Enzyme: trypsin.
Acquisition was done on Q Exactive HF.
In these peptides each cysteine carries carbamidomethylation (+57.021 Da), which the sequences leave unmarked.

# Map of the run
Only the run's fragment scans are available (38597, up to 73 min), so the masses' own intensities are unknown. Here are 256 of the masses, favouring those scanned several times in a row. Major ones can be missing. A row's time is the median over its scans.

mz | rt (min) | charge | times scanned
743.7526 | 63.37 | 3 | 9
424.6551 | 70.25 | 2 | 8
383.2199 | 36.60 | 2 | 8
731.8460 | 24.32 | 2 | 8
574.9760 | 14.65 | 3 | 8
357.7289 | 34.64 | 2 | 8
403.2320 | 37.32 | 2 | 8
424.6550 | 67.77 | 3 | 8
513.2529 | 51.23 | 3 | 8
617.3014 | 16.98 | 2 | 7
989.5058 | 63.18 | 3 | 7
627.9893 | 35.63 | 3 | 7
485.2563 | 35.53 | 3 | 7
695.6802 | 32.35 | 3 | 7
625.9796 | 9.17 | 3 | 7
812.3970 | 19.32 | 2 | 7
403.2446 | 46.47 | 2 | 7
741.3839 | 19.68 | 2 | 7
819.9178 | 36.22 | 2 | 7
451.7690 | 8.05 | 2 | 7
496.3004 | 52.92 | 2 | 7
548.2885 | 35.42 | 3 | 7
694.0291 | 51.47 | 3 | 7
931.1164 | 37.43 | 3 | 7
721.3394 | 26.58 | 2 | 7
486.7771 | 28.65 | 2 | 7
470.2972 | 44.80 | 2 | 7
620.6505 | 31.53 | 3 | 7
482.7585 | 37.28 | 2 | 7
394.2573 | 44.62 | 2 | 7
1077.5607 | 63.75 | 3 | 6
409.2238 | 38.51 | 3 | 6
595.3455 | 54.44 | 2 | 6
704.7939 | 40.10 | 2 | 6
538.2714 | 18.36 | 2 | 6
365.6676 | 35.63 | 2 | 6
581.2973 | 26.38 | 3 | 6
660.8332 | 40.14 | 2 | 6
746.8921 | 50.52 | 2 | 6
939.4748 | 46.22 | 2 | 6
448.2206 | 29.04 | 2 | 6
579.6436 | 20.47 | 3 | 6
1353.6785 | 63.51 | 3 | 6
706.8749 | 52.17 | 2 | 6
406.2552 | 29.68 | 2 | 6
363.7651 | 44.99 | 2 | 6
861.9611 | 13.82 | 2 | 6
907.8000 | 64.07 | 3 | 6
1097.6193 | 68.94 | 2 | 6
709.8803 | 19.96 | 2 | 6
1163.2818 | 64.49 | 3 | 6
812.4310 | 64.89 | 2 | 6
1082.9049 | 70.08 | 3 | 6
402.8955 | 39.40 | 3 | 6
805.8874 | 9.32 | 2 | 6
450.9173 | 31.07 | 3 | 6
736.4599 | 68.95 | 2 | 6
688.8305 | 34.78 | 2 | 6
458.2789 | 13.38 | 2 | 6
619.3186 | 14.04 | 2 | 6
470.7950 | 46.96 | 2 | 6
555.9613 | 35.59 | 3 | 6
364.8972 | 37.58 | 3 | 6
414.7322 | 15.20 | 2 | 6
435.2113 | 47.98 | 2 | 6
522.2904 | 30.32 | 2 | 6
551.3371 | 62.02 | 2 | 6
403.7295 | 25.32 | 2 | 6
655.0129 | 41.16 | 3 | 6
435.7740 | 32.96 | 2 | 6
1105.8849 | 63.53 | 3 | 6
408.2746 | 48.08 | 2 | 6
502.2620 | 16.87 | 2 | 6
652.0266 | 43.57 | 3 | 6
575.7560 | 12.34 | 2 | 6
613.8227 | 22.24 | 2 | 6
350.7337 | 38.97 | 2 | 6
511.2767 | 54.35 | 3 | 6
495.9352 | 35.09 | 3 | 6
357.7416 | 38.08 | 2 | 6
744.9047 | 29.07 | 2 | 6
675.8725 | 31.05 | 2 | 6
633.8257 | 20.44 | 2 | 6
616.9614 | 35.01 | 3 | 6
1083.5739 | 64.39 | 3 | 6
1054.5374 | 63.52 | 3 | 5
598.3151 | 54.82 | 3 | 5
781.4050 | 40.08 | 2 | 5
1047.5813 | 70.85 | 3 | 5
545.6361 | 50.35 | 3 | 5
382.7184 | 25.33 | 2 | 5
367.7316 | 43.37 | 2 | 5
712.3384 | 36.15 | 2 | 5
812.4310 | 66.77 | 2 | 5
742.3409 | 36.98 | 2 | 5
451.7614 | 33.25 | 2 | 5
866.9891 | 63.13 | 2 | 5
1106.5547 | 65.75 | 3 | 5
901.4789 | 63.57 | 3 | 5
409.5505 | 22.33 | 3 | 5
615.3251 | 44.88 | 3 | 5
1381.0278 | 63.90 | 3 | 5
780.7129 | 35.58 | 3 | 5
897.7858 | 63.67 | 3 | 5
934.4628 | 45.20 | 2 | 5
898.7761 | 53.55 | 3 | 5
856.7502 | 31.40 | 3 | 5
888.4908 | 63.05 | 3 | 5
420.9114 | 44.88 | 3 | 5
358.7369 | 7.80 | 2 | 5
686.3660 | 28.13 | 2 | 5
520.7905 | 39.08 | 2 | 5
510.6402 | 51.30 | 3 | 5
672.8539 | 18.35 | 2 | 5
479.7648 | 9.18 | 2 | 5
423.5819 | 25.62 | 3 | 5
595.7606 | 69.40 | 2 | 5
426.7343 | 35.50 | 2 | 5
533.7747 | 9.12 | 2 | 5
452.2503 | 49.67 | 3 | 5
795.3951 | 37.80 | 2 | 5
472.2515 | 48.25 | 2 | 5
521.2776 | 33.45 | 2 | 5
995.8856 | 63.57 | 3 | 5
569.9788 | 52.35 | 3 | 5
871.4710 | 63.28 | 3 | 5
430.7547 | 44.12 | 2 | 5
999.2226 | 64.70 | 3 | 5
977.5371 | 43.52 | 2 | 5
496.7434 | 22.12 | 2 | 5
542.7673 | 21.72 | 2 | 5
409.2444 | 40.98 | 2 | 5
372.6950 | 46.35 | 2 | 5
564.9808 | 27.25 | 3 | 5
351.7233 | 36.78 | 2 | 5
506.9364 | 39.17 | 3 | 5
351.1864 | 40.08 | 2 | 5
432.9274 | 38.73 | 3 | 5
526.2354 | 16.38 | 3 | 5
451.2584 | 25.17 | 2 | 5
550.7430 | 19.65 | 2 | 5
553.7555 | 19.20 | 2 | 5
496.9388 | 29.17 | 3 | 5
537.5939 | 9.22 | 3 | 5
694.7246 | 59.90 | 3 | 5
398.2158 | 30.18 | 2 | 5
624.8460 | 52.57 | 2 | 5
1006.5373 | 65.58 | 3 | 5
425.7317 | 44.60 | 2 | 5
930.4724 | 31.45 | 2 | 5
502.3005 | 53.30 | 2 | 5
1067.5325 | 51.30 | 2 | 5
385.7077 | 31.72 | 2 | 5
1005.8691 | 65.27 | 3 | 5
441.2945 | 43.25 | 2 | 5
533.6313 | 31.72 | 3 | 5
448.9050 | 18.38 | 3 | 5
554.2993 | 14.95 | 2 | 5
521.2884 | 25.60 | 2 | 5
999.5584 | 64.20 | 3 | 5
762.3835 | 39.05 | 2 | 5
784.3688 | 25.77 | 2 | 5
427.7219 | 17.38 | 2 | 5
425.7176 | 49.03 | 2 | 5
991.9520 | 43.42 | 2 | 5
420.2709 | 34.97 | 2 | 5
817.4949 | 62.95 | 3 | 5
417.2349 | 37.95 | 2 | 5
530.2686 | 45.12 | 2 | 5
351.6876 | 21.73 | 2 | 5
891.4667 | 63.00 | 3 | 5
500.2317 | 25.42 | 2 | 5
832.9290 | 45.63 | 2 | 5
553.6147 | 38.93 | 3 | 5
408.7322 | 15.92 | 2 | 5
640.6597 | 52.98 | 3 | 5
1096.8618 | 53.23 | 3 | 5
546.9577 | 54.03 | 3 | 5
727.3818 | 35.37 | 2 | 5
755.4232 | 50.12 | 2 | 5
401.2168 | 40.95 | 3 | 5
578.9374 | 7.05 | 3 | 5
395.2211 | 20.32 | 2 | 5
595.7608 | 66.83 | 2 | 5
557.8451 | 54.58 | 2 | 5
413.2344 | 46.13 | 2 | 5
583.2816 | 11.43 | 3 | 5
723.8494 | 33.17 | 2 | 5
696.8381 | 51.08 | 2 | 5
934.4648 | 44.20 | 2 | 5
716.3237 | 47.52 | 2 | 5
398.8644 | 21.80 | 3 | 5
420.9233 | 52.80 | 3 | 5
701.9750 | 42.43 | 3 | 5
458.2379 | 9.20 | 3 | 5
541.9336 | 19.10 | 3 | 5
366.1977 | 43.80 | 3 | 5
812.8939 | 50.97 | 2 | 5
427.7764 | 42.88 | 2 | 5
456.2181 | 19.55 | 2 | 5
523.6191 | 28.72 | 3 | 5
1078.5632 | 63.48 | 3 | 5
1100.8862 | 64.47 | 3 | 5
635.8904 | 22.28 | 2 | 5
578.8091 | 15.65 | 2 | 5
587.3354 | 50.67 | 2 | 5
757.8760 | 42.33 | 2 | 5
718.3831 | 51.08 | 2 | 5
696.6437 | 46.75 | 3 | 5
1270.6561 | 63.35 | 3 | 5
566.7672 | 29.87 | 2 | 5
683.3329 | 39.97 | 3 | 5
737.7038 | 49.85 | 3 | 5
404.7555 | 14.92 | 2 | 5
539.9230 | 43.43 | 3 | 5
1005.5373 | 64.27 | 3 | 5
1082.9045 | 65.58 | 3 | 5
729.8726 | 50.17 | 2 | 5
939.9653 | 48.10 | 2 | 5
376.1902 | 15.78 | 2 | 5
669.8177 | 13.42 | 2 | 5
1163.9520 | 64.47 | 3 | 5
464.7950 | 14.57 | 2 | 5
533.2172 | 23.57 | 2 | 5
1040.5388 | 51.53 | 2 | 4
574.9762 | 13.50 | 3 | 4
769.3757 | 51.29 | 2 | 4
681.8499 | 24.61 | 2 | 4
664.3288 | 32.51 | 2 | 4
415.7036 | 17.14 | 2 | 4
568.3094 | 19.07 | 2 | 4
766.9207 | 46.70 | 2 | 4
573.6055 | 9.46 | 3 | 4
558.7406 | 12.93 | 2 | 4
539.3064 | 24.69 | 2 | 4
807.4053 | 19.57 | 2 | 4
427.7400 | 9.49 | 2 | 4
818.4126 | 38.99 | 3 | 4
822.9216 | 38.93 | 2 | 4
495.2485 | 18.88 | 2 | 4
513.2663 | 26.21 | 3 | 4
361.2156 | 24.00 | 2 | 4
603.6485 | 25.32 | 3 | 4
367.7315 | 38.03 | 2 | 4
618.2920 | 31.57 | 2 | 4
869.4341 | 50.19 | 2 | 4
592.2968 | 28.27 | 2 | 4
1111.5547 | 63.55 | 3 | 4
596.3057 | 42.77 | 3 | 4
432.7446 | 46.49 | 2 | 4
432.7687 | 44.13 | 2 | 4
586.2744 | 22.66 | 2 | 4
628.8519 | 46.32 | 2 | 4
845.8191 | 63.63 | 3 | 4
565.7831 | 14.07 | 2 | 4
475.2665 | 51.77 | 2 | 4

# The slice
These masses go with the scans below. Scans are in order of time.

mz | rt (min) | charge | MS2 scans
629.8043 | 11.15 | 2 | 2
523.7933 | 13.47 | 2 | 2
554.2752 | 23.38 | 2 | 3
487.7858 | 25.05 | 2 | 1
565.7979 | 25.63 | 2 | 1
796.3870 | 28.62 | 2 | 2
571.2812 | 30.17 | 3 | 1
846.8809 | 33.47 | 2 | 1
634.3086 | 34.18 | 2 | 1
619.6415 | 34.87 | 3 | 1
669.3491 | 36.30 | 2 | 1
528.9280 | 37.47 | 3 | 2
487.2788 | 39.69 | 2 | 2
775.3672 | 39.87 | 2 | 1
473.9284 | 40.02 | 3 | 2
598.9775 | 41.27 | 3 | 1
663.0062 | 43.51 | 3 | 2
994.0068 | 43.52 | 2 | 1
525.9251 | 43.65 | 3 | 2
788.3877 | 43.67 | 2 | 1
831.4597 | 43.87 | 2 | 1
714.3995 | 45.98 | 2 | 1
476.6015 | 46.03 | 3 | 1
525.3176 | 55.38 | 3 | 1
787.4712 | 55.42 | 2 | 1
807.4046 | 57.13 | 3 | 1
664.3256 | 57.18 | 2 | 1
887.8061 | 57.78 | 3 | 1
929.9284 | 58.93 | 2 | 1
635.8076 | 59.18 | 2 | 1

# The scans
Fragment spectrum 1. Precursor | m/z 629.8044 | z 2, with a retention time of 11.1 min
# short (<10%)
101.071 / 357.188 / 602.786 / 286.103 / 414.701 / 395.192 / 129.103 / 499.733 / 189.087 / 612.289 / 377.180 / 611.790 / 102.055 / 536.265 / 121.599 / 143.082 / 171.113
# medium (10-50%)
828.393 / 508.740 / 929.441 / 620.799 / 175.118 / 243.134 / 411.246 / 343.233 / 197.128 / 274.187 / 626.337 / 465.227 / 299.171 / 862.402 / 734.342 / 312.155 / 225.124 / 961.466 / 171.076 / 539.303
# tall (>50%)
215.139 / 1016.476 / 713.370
Likeliest peptide: ELSTDSSQHVR - secure
Peak assignments: imm Q (101.071), a1 (102.055), int ST-H2O (171.076), y1 (175.118), int ST (189.087), a2 (215.139), b2-H2O (225.124), b2 (243.134), y2 (274.187), b3-H2O (312.155), y6^2 (357.188), y3 (411.246), y7^2 (414.701), y8^2 (465.227), y9-H2O^2 (499.733), y9^2 (508.740), y4 (539.303), parent-H2O^2 (620.799), y5 (626.337), y6 (713.370), y7 (828.393), y8 (929.441), y9 (1016.476)

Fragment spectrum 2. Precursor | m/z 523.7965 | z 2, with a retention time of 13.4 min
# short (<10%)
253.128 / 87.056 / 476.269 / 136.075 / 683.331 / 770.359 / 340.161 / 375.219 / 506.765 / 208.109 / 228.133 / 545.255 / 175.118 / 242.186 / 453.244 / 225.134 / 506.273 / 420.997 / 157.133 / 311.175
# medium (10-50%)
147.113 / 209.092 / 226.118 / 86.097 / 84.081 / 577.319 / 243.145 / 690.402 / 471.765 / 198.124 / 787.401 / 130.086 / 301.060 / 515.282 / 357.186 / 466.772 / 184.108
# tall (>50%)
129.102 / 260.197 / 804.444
Likeliest peptide: NKNITTDIK - secure
Peak assignments: imm K-NH3 (84.081), imm L/I (86.097), a1 (87.056), y1-H2O (129.102), y1-NH3 (130.086), y1 (147.113), b2-H2O (225.134), b2-NH3 (226.118), int NI (228.133), y2-H2O (242.186), b2 (243.145), y2 (260.197), b3-NH3 (340.161), b3 (357.186), y3 (375.219), b4-NH3 (453.244), y8^2 (466.772), y4 (476.269), parent-NH3^2 (515.282), y5 (577.319), y6 (690.402), b7-NH3 (770.359), b7 (787.401), y7 (804.444)

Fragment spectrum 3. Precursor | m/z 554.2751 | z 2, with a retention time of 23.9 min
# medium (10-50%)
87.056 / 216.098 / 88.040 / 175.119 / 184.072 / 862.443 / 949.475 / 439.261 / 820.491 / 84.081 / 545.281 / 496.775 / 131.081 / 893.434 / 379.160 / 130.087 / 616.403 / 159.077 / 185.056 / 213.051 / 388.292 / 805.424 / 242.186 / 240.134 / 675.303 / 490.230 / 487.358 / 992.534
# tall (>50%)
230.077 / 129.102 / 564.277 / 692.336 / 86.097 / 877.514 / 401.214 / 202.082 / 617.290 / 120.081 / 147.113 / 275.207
Likeliest peptide: ASSGLQYPER - secure
Peak assignments: imm L/I (86.097), a2 (131.081), b2 (159.077), y1 (175.119), y3 (401.214), y4 (564.277), y5-NH3 (675.303), y5 (692.336), y6 (805.424), y7 (862.443), y8 (949.475)

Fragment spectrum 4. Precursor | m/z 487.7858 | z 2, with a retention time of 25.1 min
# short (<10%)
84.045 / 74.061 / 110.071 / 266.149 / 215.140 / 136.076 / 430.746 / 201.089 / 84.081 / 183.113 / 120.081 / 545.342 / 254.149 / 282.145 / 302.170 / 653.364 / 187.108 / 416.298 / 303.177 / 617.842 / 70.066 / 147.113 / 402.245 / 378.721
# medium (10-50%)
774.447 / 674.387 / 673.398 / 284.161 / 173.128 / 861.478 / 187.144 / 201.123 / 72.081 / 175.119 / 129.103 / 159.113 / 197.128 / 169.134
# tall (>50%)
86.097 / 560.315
Likeliest peptide: ISTIASVQR - secure
Peak assignments: imm V (72.081), imm T (74.061), imm Q-NH3 (84.045), imm L/I (86.097), int SV-CO (159.113), a2 (173.128), y1 (175.119), b2-H2O (183.113), int SV (187.108), int TI-CO (187.144), int TI-H2O (197.128), b2 (201.123), int TI (215.140), b3-H2O (284.161), b3 (302.170), y2 (303.177), y7-H2O^2 (378.721), y3 (402.245), y5 (560.315), y6 (673.398), y7 (774.447), y8 (861.478)

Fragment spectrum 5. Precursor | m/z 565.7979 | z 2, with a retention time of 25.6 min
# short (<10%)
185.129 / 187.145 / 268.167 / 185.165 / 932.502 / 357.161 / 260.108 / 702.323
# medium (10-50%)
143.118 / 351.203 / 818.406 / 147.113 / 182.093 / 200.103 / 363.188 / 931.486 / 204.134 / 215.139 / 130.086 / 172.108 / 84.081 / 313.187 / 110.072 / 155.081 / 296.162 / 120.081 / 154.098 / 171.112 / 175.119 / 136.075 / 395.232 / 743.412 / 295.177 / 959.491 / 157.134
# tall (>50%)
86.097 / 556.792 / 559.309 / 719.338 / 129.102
Likeliest peptide: QAIVCPVSEK - secure
Peak assignments: imm K-NH3 (84.081), imm L/I (86.097), y1-H2O (129.102), y1-NH3 (130.086), y1 (147.113), int AI-CO (157.134), a2 (172.108), b2-H2O (182.093), int AI (185.129), b2 (200.103), int VC (260.108), b3-H2O (295.177), b3-NH3 (296.162), b3 (313.187), int VCP (357.161), y3 (363.188), b4-NH3 (395.232), parent-H2O^2 (556.792), y5 (559.309), y6 (719.338), y7 (818.406), y8 (931.486)

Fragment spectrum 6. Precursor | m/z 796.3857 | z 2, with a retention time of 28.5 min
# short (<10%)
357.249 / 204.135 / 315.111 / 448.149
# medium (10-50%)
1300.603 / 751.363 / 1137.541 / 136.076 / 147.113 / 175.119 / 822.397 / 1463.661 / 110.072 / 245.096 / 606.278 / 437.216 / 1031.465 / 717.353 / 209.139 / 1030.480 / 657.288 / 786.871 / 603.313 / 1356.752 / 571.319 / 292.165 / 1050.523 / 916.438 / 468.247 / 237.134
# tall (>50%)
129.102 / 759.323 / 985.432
Likeliest peptide: KYYSDIAGPEYASK - secure
Peak assignments: y1-H2O (129.102), imm Y (136.076), y1 (147.113), b2 (292.165), b3-H2O (437.216), y4 (468.247), b5 (657.288), y7 (751.363), y8 (822.397), y10 (1050.523), y11 (1137.541), y12 (1300.603), y13 (1463.661)

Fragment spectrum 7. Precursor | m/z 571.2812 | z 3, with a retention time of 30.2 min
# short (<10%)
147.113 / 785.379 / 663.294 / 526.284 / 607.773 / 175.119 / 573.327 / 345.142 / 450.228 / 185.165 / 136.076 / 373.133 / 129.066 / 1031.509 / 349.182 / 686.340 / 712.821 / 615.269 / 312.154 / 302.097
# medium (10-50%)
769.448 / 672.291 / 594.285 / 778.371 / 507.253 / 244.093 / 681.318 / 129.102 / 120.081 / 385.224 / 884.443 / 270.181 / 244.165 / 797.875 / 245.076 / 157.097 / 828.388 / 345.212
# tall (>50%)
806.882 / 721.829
Likeliest peptide: VGLVERDDFSSGTSSR - secure
Peak assignments: imm F (120.081), a2 (129.102), b2 (157.097), y1 (175.119), b3 (270.181), y3 (349.182), y4 (450.228), y5 (507.253), y6 (594.285), y11^2 (607.773), y12^2 (672.291), y7 (681.318), y13-H2O^2 (712.821), y13^2 (721.829), y14^2 (778.371), y15-H2O^2 (797.875), y15^2 (806.882), y8 (828.388), b8 (884.443), b9 (1031.509)

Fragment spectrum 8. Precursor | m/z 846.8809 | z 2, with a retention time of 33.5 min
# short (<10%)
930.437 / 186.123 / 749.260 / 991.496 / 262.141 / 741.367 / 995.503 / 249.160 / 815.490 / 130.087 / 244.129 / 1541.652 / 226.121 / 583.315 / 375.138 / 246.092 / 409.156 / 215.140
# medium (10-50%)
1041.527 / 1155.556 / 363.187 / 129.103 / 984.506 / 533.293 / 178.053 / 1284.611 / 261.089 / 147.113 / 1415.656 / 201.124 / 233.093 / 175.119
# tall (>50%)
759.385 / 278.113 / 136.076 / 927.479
Likeliest peptide: YNMENGGPAPEGITDK - secure
Peak assignments: y1-H2O (129.103), y1-NH3 (130.087), imm Y (136.076), y1 (147.113), int IT (215.140), int GPA (226.121), y2-H2O (244.129), int NM (246.092), b2-NH3 (261.089), y2 (262.141), b2 (278.113), y3 (363.187), b3 (409.156), y5 (533.293), y7-H2O (741.367), b7-NH3 (749.260), y7 (759.385), y9 (927.479), y10 (984.506), y11 (1041.527), y12 (1155.556), y13 (1284.611), y14 (1415.656)

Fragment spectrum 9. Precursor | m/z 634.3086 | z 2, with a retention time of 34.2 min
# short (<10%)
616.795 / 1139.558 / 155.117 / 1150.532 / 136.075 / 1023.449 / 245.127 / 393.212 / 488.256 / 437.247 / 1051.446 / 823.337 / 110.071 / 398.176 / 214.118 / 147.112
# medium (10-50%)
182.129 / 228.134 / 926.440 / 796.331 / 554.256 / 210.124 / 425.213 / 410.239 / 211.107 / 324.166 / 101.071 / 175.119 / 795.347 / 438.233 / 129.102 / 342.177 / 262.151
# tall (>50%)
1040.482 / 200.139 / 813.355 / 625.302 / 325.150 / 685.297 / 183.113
Likeliest peptide: no peptide assigned

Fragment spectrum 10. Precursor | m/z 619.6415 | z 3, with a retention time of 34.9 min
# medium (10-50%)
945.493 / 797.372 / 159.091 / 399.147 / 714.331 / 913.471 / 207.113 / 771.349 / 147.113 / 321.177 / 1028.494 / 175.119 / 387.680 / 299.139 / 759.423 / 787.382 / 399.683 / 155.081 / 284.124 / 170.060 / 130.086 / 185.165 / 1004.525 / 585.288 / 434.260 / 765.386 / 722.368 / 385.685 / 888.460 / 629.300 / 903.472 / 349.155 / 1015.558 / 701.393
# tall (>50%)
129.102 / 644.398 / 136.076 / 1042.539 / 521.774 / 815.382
Likeliest peptide: WGRGQETPGEDPLLSSK - secure
Peak assignments: y1-H2O (129.102), y1-NH3 (130.086), y1 (147.113), int PG (155.081), imm W (159.091), int PGE (284.124), y3 (321.177), b6-NH3^2 (349.155), b7-NH3^2 (399.683), y4 (434.260), y10^2 (521.774), b5 (585.288), y6 (644.398), b6 (714.331), y7 (759.423), a7 (787.382), b7-H2O (797.372), b7 (815.382), y8 (888.460), y9 (945.493), y10 (1042.539)

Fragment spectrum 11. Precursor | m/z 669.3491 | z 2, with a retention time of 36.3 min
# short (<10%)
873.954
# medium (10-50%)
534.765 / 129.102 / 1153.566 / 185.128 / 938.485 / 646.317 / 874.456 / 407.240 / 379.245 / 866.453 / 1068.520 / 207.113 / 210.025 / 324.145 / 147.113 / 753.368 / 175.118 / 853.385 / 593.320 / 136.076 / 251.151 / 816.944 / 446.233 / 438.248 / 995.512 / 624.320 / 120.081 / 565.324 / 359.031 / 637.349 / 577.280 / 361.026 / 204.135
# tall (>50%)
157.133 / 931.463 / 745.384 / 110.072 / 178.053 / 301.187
Likeliest peptide: AIGTEIEWHPGK - secure
Peak assignments: imm H (110.072), y1-H2O (129.102), y1 (147.113), a2 (157.133), b2 (185.128), y2 (204.135), y3 (301.187), y4 (438.248), y10^2 (577.280), y5 (624.320), y6 (753.368), y7 (866.453), y10 (1153.566)

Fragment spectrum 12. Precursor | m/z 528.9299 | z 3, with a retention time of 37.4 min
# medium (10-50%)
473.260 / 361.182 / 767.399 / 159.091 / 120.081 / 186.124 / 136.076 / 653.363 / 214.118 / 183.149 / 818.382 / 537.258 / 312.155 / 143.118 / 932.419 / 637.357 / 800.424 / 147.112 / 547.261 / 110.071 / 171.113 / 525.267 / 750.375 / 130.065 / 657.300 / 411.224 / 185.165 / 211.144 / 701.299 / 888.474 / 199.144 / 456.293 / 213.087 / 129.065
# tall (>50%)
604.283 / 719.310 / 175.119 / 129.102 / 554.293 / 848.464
Likeliest peptide: KNPDVVNVDGWADR - secure
Peak assignments: imm W (159.091), y1 (175.119), int VN-CO (186.124), int VV (199.144), int PD (213.087), int VN (214.118), int PDV (312.155), y3 (361.182), int PDVV (411.224), int PDVVN (525.267), y4 (547.261), b5 (554.293), y5 (604.283), b6 (653.363), y6-H2O (701.299), y6 (719.310), b7-NH3 (750.375), b7 (767.399), y7 (818.382), b8-H2O (848.464), y8 (932.419)

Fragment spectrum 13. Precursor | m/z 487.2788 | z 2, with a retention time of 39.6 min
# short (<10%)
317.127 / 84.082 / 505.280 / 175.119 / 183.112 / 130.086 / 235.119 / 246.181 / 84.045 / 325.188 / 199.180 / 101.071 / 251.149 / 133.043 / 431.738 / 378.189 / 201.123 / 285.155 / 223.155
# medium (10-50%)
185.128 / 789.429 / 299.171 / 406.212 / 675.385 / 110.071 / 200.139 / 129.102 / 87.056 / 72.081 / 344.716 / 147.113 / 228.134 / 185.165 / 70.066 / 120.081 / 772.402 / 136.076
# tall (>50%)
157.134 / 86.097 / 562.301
Likeliest peptide: ALNLGVCVK - secure
Peak assignments: imm V (72.081), imm K-NH3 (84.082), imm L/I (86.097), imm N (87.056), y1-H2O (129.102), y1-NH3 (130.086), imm C(cam) (133.043), y1 (147.113), a2 (157.134), b2 (185.128), int LN-CO (200.139), int LN (228.134), y2 (246.181), int NLG (285.155), b3 (299.171), int GVC (317.127), y3 (406.212), y4 (505.280), y5 (562.301), y6 (675.385), y7-NH3 (772.402), y7 (789.429)

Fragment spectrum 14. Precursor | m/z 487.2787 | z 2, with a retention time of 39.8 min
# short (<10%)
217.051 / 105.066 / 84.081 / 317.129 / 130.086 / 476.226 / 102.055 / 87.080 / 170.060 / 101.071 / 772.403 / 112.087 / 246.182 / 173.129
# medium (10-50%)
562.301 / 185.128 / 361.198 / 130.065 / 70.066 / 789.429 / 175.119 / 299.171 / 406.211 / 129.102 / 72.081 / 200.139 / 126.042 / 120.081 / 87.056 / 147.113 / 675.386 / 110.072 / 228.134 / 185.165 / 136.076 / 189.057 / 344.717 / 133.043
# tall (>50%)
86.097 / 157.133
The same precursor as scan 13 and at about the same time. Shared peaks include that scan's b2, b3, y1, y2, y3, y5, y6 and y7.
Likeliest peptide: ALNLGVCVK - secure
Peak assignments: imm V (72.081), imm K-NH3 (84.081), imm L/I (86.097), imm N (87.056), y1-H2O (129.102), y1-NH3 (130.086), imm C(cam) (133.043), y1 (147.113), a2 (157.133), b2 (185.128), int LN-CO (200.139), int LN (228.134), y2 (246.182), b3 (299.171), int GVC (317.129), y3 (406.211), y5 (562.301), y6 (675.386), y7-NH3 (772.403), y7 (789.429)

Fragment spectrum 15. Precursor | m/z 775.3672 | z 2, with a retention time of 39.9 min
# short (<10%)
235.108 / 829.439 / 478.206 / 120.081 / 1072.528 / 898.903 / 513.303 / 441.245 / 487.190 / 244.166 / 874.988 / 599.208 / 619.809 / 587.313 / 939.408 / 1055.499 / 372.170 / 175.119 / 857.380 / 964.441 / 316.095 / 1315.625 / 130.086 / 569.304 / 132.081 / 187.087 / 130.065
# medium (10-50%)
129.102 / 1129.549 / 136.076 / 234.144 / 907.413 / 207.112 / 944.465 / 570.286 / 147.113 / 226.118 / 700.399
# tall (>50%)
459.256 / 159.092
Likeliest peptide: YAWGQDELQPQSK - secure
Peak assignments: y1-H2O (129.102), y1-NH3 (130.086), imm Y (136.076), y1 (147.113), imm W (159.092), a2 (207.112), int QP (226.118), y2 (234.144), b2 (235.108), y4-H2O (441.245), y4 (459.256), b4 (478.206), int WGQD (487.190), y5-H2O (569.304), y5-NH3 (570.286), y5 (587.313), y6 (700.399), y7 (829.439), y8 (944.465), y9-NH3 (1055.499), y9 (1072.528), y10 (1129.549), y11 (1315.625)

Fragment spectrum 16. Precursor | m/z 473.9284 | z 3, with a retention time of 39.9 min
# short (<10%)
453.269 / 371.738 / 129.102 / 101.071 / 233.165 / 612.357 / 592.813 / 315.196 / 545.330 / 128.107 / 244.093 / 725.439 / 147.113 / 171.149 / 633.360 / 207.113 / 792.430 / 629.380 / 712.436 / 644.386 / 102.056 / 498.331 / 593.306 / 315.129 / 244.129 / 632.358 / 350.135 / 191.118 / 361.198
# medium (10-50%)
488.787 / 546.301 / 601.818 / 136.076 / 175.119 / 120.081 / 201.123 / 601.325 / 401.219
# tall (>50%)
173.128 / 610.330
Likeliest peptide: SIQDAYINAIRR - secure
Peak assignments: imm Q (101.071), imm Y (136.076), a2 (173.128), y1 (175.119), b2 (201.123), int QD (244.093), int QDA (315.129), y5^2 (315.196), int DAY (350.135), y6^2 (371.738), y7^2 (453.269), y8^2 (488.787), y9^2 (546.301), y10-H2O^2 (601.325), y10-NH3^2 (601.818), y10^2 (610.330), y5-NH3 (612.357), y5 (629.380), y6-NH3 (725.439)

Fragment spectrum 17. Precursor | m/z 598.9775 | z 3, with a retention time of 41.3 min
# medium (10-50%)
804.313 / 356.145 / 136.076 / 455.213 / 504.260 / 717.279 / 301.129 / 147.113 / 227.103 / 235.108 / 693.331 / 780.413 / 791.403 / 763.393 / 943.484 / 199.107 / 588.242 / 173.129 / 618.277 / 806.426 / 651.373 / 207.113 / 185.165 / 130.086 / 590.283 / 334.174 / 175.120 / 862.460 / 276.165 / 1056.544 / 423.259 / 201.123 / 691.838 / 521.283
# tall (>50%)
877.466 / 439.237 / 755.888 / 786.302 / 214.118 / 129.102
Likeliest peptide: NVAPEEVLHIGDSMRK - secure
Peak assignments: y1-H2O (129.102), y1-NH3 (130.086), y1 (147.113), b2 (214.118), int PEE (356.145), int PEEV (455.213), y4-NH3 (504.260), y4 (521.283), y6 (693.331), y13^2 (755.888), y14^2 (791.403), y7 (806.426), y8 (943.484), y9 (1056.544)

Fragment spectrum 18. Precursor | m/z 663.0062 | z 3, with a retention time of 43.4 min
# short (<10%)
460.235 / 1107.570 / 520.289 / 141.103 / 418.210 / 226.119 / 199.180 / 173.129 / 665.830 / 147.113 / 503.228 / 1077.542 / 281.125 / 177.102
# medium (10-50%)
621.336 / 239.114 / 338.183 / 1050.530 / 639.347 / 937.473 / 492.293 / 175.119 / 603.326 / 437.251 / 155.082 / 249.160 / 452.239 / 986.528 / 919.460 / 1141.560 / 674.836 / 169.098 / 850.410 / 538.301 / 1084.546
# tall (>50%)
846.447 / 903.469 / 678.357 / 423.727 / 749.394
Likeliest peptide: THVVTTPGSGFGPGGE[Methyl]GFIR - favoured
Peak assignments: int PG (155.082), y1 (175.119), b2 (239.114), b3 (338.183), y8^2 (423.727), b4 (437.251), y9^2 (452.239), b10-H2O^2 (460.235), y4 (492.293), int PGSGFG (503.228), b5-H2O (520.289), b5 (538.301), b6-H2O (621.336), b6 (639.347), y14-H2O^2 (665.830), y14^2 (674.836), y7 (749.394), y8 (846.447), b18^2 (850.410), y9 (903.469), b10-H2O (919.460), b10 (937.473), y10 (1050.530), b11 (1084.546), b12 (1141.560)

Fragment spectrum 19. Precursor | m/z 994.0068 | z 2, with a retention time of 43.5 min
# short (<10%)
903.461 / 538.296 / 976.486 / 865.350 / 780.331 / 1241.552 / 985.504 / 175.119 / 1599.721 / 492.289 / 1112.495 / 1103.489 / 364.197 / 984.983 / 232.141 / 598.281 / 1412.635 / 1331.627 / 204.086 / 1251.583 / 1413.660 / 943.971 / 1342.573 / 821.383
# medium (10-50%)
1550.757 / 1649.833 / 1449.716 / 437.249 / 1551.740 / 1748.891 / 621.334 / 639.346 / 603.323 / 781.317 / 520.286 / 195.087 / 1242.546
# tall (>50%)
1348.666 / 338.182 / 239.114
Likeliest peptide: THVVTTPGSGFGPGGE[Methyl]GFIR - uncertain
Peak assignments: y1 (175.119), b2 (239.114), b3 (338.182), b4 (437.249), y4 (492.289), b5-H2O (520.286), b5 (538.296), b6-H2O (621.334), b6 (639.346), y9 (903.461), parent-H2O^2 (984.983), parent-NH3^2 (985.504), y14-NH3 (1331.627), y14 (1348.666), y15 (1449.716), y16 (1550.757), y17 (1649.833), y18 (1748.891)

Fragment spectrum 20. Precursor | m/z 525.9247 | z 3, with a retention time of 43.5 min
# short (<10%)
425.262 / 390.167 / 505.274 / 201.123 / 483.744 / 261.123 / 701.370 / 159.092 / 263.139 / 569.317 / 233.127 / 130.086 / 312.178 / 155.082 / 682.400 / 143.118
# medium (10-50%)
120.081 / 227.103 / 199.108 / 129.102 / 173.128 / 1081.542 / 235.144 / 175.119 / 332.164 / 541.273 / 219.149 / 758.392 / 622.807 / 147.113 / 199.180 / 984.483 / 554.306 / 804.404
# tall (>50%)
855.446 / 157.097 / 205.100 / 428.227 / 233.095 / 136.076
Likeliest peptide: TMVYPEPGFELHR - secure
Peak assignments: imm F (120.081), imm Y (136.076), int PG (155.082), y1 (175.119), int PE-CO (199.108), a2 (205.100), int PE (227.103), b2 (233.095), int YP-CO (233.127), int VY-CO (235.144), int YP (261.123), int VY (263.139), y2 (312.178), b3 (332.164), int YPE (390.167), y3 (425.262), y7^2 (428.227), y8-H2O^2 (483.744), y9^2 (541.273), y4 (554.306), y10^2 (622.807), y5 (701.370), y6 (758.392), y7 (855.446), y8 (984.483), y9 (1081.542)

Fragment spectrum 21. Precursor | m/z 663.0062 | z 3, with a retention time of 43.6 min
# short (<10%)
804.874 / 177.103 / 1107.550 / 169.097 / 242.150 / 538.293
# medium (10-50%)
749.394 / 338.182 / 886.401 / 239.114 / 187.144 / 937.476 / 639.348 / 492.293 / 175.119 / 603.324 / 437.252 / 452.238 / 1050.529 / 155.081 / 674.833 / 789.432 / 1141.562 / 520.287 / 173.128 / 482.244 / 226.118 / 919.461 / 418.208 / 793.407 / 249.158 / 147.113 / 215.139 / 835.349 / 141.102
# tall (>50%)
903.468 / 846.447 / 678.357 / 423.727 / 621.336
Likeliest peptide: THVVTTPGSGFGPGGE[Methyl]GFIR - favoured
Peak assignments: int PG (155.081), y1 (175.119), b2 (239.114), b3 (338.182), y8^2 (423.727), b4 (437.252), y9^2 (452.238), y4 (492.293), b5-H2O (520.287), b5 (538.293), b6-H2O (621.336), b6 (639.348), y14^2 (674.833), y7 (749.394), y8 (846.447), y9 (903.468), b10-H2O (919.461), b10 (937.476), y10 (1050.529), y11 (1107.550), b12 (1141.562)

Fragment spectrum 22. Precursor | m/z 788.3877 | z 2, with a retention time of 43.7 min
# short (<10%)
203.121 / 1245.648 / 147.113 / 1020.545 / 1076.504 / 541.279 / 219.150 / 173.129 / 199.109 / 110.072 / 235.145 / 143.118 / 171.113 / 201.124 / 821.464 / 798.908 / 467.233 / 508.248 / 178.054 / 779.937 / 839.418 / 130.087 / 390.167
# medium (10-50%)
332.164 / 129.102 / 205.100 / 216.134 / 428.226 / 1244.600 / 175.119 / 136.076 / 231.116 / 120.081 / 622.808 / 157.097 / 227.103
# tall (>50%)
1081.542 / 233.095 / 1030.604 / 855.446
The same neutral mass as scan 20, at another charge and at about the same time. Recurring here: scan 20's b2, b3, y1, y7, y7^2, y9, y9^2 and y10^2.
Likeliest peptide: TMVYPEPGFELHR - probable
Peak assignments: imm H (110.072), imm F (120.081), imm Y (136.076), y1 (175.119), int PE-CO (199.109), int MV-CO (203.121), a2 (205.100), int PE (227.103), int MV (231.116), b2 (233.095), b3 (332.164), int YPE (390.167), y7^2 (428.226), y9^2 (541.279), y10^2 (622.808), y7 (855.446), y9 (1081.542), y10 (1244.600)

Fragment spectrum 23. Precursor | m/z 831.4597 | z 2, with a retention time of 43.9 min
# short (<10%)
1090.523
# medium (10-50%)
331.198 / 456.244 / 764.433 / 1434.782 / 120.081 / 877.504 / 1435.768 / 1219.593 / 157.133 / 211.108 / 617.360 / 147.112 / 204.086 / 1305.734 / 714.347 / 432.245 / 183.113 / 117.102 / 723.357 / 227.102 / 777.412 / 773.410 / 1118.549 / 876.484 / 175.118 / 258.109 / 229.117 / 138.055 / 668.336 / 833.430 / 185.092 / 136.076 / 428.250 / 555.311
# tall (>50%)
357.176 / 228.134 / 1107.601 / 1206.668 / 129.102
Likeliest peptide: VQEVVSE[Methyl]IFGK[Methyl]SPSK - probable
Peak assignments: imm F (120.081), y1-H2O (129.102), y1 (147.112), int SP (185.092), b2-NH3 (211.108), b2 (228.134), int EV (229.117), int QE (258.109), y3 (331.198), b3 (357.176), a4 (428.250), b4 (456.244), b5 (555.311), y6 (617.360), y7 (764.433), y14-NH3^2 (773.410), y8 (877.504), y10 (1107.601), y11 (1206.668), y12 (1305.734), y13 (1434.782)

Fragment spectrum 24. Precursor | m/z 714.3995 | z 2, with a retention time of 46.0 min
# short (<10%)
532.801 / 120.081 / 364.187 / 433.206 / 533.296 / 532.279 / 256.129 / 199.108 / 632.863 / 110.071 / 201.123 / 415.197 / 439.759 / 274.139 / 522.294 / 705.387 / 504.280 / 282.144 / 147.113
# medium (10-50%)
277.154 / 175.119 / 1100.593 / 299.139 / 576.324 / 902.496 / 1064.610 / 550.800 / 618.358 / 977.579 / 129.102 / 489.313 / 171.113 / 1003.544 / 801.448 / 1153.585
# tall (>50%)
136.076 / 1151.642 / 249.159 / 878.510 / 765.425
Likeliest peptide: YLSSVLFESVKR - secure
Peak assignments: imm F (120.081), imm Y (136.076), y1 (175.119), int LS (201.123), a2 (249.159), int SSV-H2O (256.129), int SSV (274.139), b2 (277.154), b3 (364.187), b4-H2O (433.206), y7^2 (439.759), y4 (489.313), b5-H2O (532.279), y10^2 (576.324), y5 (618.358), y11^2 (632.863), parent-H2O^2 (705.387), y6 (765.425), y7 (878.510), y8 (977.579), y9 (1064.610), y10 (1151.642)
Probably co-isolated: YYPTTSPLSLER (2+), giving y4 (504.280), y7 (801.448), y8 (902.496), y9 (1003.544), y10 (1100.593)

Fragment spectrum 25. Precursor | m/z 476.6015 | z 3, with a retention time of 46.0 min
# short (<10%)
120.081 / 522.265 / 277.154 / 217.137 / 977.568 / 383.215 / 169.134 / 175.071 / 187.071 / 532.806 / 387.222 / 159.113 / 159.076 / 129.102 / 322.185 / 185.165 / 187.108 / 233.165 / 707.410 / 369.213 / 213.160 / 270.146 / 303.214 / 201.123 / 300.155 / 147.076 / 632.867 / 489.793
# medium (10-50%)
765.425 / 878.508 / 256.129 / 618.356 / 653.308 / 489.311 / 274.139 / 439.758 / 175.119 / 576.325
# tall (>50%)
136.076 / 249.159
The same neutral mass as scan 24, in a different charge state and at about the same time. Shared peaks include scan 24's y4, y5, y6, y7, y7^2, y8, y10^2 and y11^2.
Likeliest peptide: YLSSVLFESVKR - secure
Peak assignments: imm F (120.081), imm Y (136.076), int SS-CO (147.076), int SV-CO (159.113), int SS (175.071), y1 (175.119), int VL-CO (185.165), int SV (187.108), int LS (201.123), int VL (213.160), a2 (249.159), int SSV-H2O (256.129), int SSV (274.139), b2 (277.154), y2 (303.214), y6^2 (383.215), int LSSV (387.222), y7^2 (439.758), y4 (489.311), y9^2 (532.806), y10^2 (576.325), y5 (618.356), y11^2 (632.867), y6 (765.425), y7 (878.508), y8 (977.568)

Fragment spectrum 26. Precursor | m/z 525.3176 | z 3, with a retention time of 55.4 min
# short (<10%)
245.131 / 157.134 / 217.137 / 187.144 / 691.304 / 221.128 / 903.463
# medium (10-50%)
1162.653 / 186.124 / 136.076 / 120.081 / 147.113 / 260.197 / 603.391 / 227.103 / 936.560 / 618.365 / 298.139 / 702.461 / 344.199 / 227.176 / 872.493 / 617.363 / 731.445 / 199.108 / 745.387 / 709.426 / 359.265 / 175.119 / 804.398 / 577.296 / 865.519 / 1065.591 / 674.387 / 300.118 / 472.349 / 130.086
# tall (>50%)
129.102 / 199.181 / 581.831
Likeliest peptide: LIGKPEAYVMIVLK - uncertain; alternatively IIGKPEAYVMIVLK - uncertain
These differ only by I and L, which have the same mass.
Peak assignments, taking the likeliest candidate: y1-H2O (129.102), y1-NH3 (130.086), imm Y (136.076), y1 (147.113), int GK (186.124), int PE-CO (199.108), a2 (199.181), int MI-CO (217.137), int PE (227.103), b2 (227.176), int MI (245.131), y2 (260.197), int PEA (298.139), int VMI (344.199), y3 (359.265), y4 (472.349), y10^2 (581.831), y5 (603.391), y12^2 (674.387), y6 (702.461), b7 (709.426), y7 (865.519), b8 (872.493), y8 (936.560), y10 (1162.653)

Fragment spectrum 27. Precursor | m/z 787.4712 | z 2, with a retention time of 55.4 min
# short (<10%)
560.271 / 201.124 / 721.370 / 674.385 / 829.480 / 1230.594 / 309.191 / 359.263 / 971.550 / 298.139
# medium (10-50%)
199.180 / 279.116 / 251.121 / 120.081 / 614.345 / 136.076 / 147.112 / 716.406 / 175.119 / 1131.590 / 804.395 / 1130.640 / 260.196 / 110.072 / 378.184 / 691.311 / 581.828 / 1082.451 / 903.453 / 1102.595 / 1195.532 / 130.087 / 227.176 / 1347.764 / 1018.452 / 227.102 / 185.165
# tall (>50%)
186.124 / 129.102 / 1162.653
Likeliest peptide: LIGKPEAYVMIVLK - uncertain; alternatively IIGKPEAYVMIVLK - uncertain
These differ only by I and L, which have the same mass.
Peak assignments, taking the likeliest candidate: y1-H2O (129.102), y1-NH3 (130.087), imm Y (136.076), y1 (147.112), a2 (199.180), b2 (227.176), y2 (260.196), int PEA (298.139), y3 (359.263), int PEAYV (560.271), y10^2 (581.828), y12^2 (674.385), int PEAYVM (691.311), b9 (971.550), b10 (1102.595), y10 (1162.653), y12 (1347.764)

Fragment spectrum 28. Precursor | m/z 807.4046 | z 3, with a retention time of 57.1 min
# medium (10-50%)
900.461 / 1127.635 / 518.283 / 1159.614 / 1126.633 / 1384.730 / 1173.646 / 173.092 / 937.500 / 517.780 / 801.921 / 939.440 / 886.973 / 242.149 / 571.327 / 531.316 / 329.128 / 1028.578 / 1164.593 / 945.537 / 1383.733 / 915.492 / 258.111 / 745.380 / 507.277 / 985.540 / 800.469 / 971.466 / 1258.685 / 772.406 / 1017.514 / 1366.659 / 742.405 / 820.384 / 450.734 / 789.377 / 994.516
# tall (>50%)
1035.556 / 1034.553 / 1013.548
Likeliest peptide: QAMESTGILCAVMLDTKGPEIR - probable
Peak assignments: y5 (571.327), y13^2 (745.380), y7 (800.469), y14^2 (801.921), y16^2 (886.973), y8 (915.492), y17^2 (937.500), y9 (1028.578), y10 (1159.614), y11 (1258.685)

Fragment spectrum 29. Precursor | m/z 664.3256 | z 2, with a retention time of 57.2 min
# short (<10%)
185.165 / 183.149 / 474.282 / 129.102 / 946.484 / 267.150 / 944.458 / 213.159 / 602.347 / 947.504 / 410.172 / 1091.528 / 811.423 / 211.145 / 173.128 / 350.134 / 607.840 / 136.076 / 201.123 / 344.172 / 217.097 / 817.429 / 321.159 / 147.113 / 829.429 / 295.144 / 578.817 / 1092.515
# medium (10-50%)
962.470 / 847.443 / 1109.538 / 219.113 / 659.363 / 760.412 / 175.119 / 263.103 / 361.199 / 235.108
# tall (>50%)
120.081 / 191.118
Likeliest peptide: AFFDSTGQLWR - secure
Peak assignments: imm F (120.081), y1 (175.119), a2 (191.118), b2 (219.113), int FD-CO (235.108), int FD (263.103), int FF-CO (267.150), int FF (295.144), y2-NH3 (344.172), int FDS (350.134), y2 (361.199), int FFD (410.172), y3 (474.282), y4 (602.347), y5 (659.363), y6 (760.412), y7-H2O (829.429), y7 (847.443), y8-H2O (944.458), y8 (962.470), y9-H2O (1091.528), y9-NH3 (1092.515), y9 (1109.538)

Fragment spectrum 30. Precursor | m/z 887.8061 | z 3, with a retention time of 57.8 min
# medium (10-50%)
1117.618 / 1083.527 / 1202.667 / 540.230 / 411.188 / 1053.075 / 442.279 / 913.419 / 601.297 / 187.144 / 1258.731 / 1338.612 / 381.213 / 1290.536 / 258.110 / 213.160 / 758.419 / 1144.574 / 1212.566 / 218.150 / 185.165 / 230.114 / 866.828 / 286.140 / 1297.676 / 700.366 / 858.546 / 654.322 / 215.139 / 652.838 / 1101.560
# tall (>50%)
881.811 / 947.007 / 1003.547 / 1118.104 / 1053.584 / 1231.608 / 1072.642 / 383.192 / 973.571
Likeliest peptide: QEGLEVLGWRPVPVNTSVVGYYAK - probable
Peak assignments: int VL-CO (185.165), int VL (213.160), y2 (218.150), a2 (230.114), b2 (258.110), y3 (381.213), b4-NH3 (411.188), b5-NH3 (540.230), y5 (601.297), y6 (700.366), parent-H2O^3 (881.811), y17^2 (947.007), y18^2 (1003.547), y19^2 (1053.075), y19^2 isotope (1053.584), y10 (1101.560), y22^2 (1202.667), y12 (1297.676)

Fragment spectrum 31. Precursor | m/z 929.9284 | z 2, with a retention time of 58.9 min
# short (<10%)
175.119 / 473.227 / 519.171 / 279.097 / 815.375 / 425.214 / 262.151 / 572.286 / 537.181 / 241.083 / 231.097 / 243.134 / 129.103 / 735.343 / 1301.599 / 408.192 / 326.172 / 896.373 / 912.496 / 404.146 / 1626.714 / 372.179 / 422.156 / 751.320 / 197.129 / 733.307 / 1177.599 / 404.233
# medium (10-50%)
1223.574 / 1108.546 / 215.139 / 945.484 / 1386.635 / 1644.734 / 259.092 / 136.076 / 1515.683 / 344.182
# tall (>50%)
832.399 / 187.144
Likeliest peptide: no reliable match

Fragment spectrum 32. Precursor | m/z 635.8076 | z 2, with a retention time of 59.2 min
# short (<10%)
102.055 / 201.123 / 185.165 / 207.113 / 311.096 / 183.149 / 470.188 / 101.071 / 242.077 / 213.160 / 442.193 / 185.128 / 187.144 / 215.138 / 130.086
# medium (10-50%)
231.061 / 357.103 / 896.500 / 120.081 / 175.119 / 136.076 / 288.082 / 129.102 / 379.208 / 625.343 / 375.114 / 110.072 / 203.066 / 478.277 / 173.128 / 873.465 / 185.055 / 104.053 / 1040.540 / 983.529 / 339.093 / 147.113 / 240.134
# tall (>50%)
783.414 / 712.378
Likeliest peptide: DDGSLASFVGFR - secure
Peak assignments: imm F (120.081), int SL-CO (173.128), y1 (175.119), int LA (185.128), int SL (201.123), a2 (203.066), b2 (231.061), b3 (288.082), b4-H2O (357.103), b4 (375.114), y3 (379.208), b5-H2O (470.188), y4 (478.277), y5 (625.343), y6 (712.378), y7 (783.414), y8 (896.500), y9 (983.529)

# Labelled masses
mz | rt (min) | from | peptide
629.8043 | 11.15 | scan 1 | ELSTDSSQHVR
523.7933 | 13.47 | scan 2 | NKNITTDIK
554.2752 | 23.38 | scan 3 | ASSGLQYPER
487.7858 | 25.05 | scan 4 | ISTIASVQR
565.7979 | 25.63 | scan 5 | QAIVCPVSEK
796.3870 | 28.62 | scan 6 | KYYSDIAGPEYASK
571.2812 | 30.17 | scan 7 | VGLVERDDFSSGTSSR
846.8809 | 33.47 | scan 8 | YNMENGGPAPEGITDK
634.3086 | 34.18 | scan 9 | no label
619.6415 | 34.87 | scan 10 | WGRGQETPGEDPLLSSK
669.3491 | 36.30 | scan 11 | AIGTEIEWHPGK
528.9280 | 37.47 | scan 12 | KNPDVVNVDGWADR
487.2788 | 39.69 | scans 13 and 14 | ALNLGVCVK
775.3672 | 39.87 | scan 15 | YAWGQDELQPQSK
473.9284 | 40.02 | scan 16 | SIQDAYINAIRR
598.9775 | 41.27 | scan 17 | NVAPEEVLHIGDSMRK
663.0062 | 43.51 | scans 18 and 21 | THVVTTPGSGFGPGGE[Methyl]GFIR (uncertain)
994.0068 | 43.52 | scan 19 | THVVTTPGSGFGPGGE[Methyl]GFIR (only a guess)
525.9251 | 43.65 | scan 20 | TMVYPEPGFELHR
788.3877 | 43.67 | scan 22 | TMVYPEPGFELHR
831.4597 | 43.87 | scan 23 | VQEVVSE[Methyl]IFGK[Methyl]SPSK
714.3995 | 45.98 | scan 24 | YLSSVLFESVKR
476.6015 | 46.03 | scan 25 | YLSSVLFESVKR
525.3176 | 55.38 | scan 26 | LIGKPEAYVMIVLK (I or L uncertain)
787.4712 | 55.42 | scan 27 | LIGKPEAYVMIVLK (I or L uncertain)
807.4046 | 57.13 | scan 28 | QAMESTGILCAVMLDTKGPEIR
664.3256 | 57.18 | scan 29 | AFFDSTGQLWR
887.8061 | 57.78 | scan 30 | QEGLEVLGWRPVPVNTSVVGYYAK
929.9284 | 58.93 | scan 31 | no label
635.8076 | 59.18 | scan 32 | DDGSLASFVGFR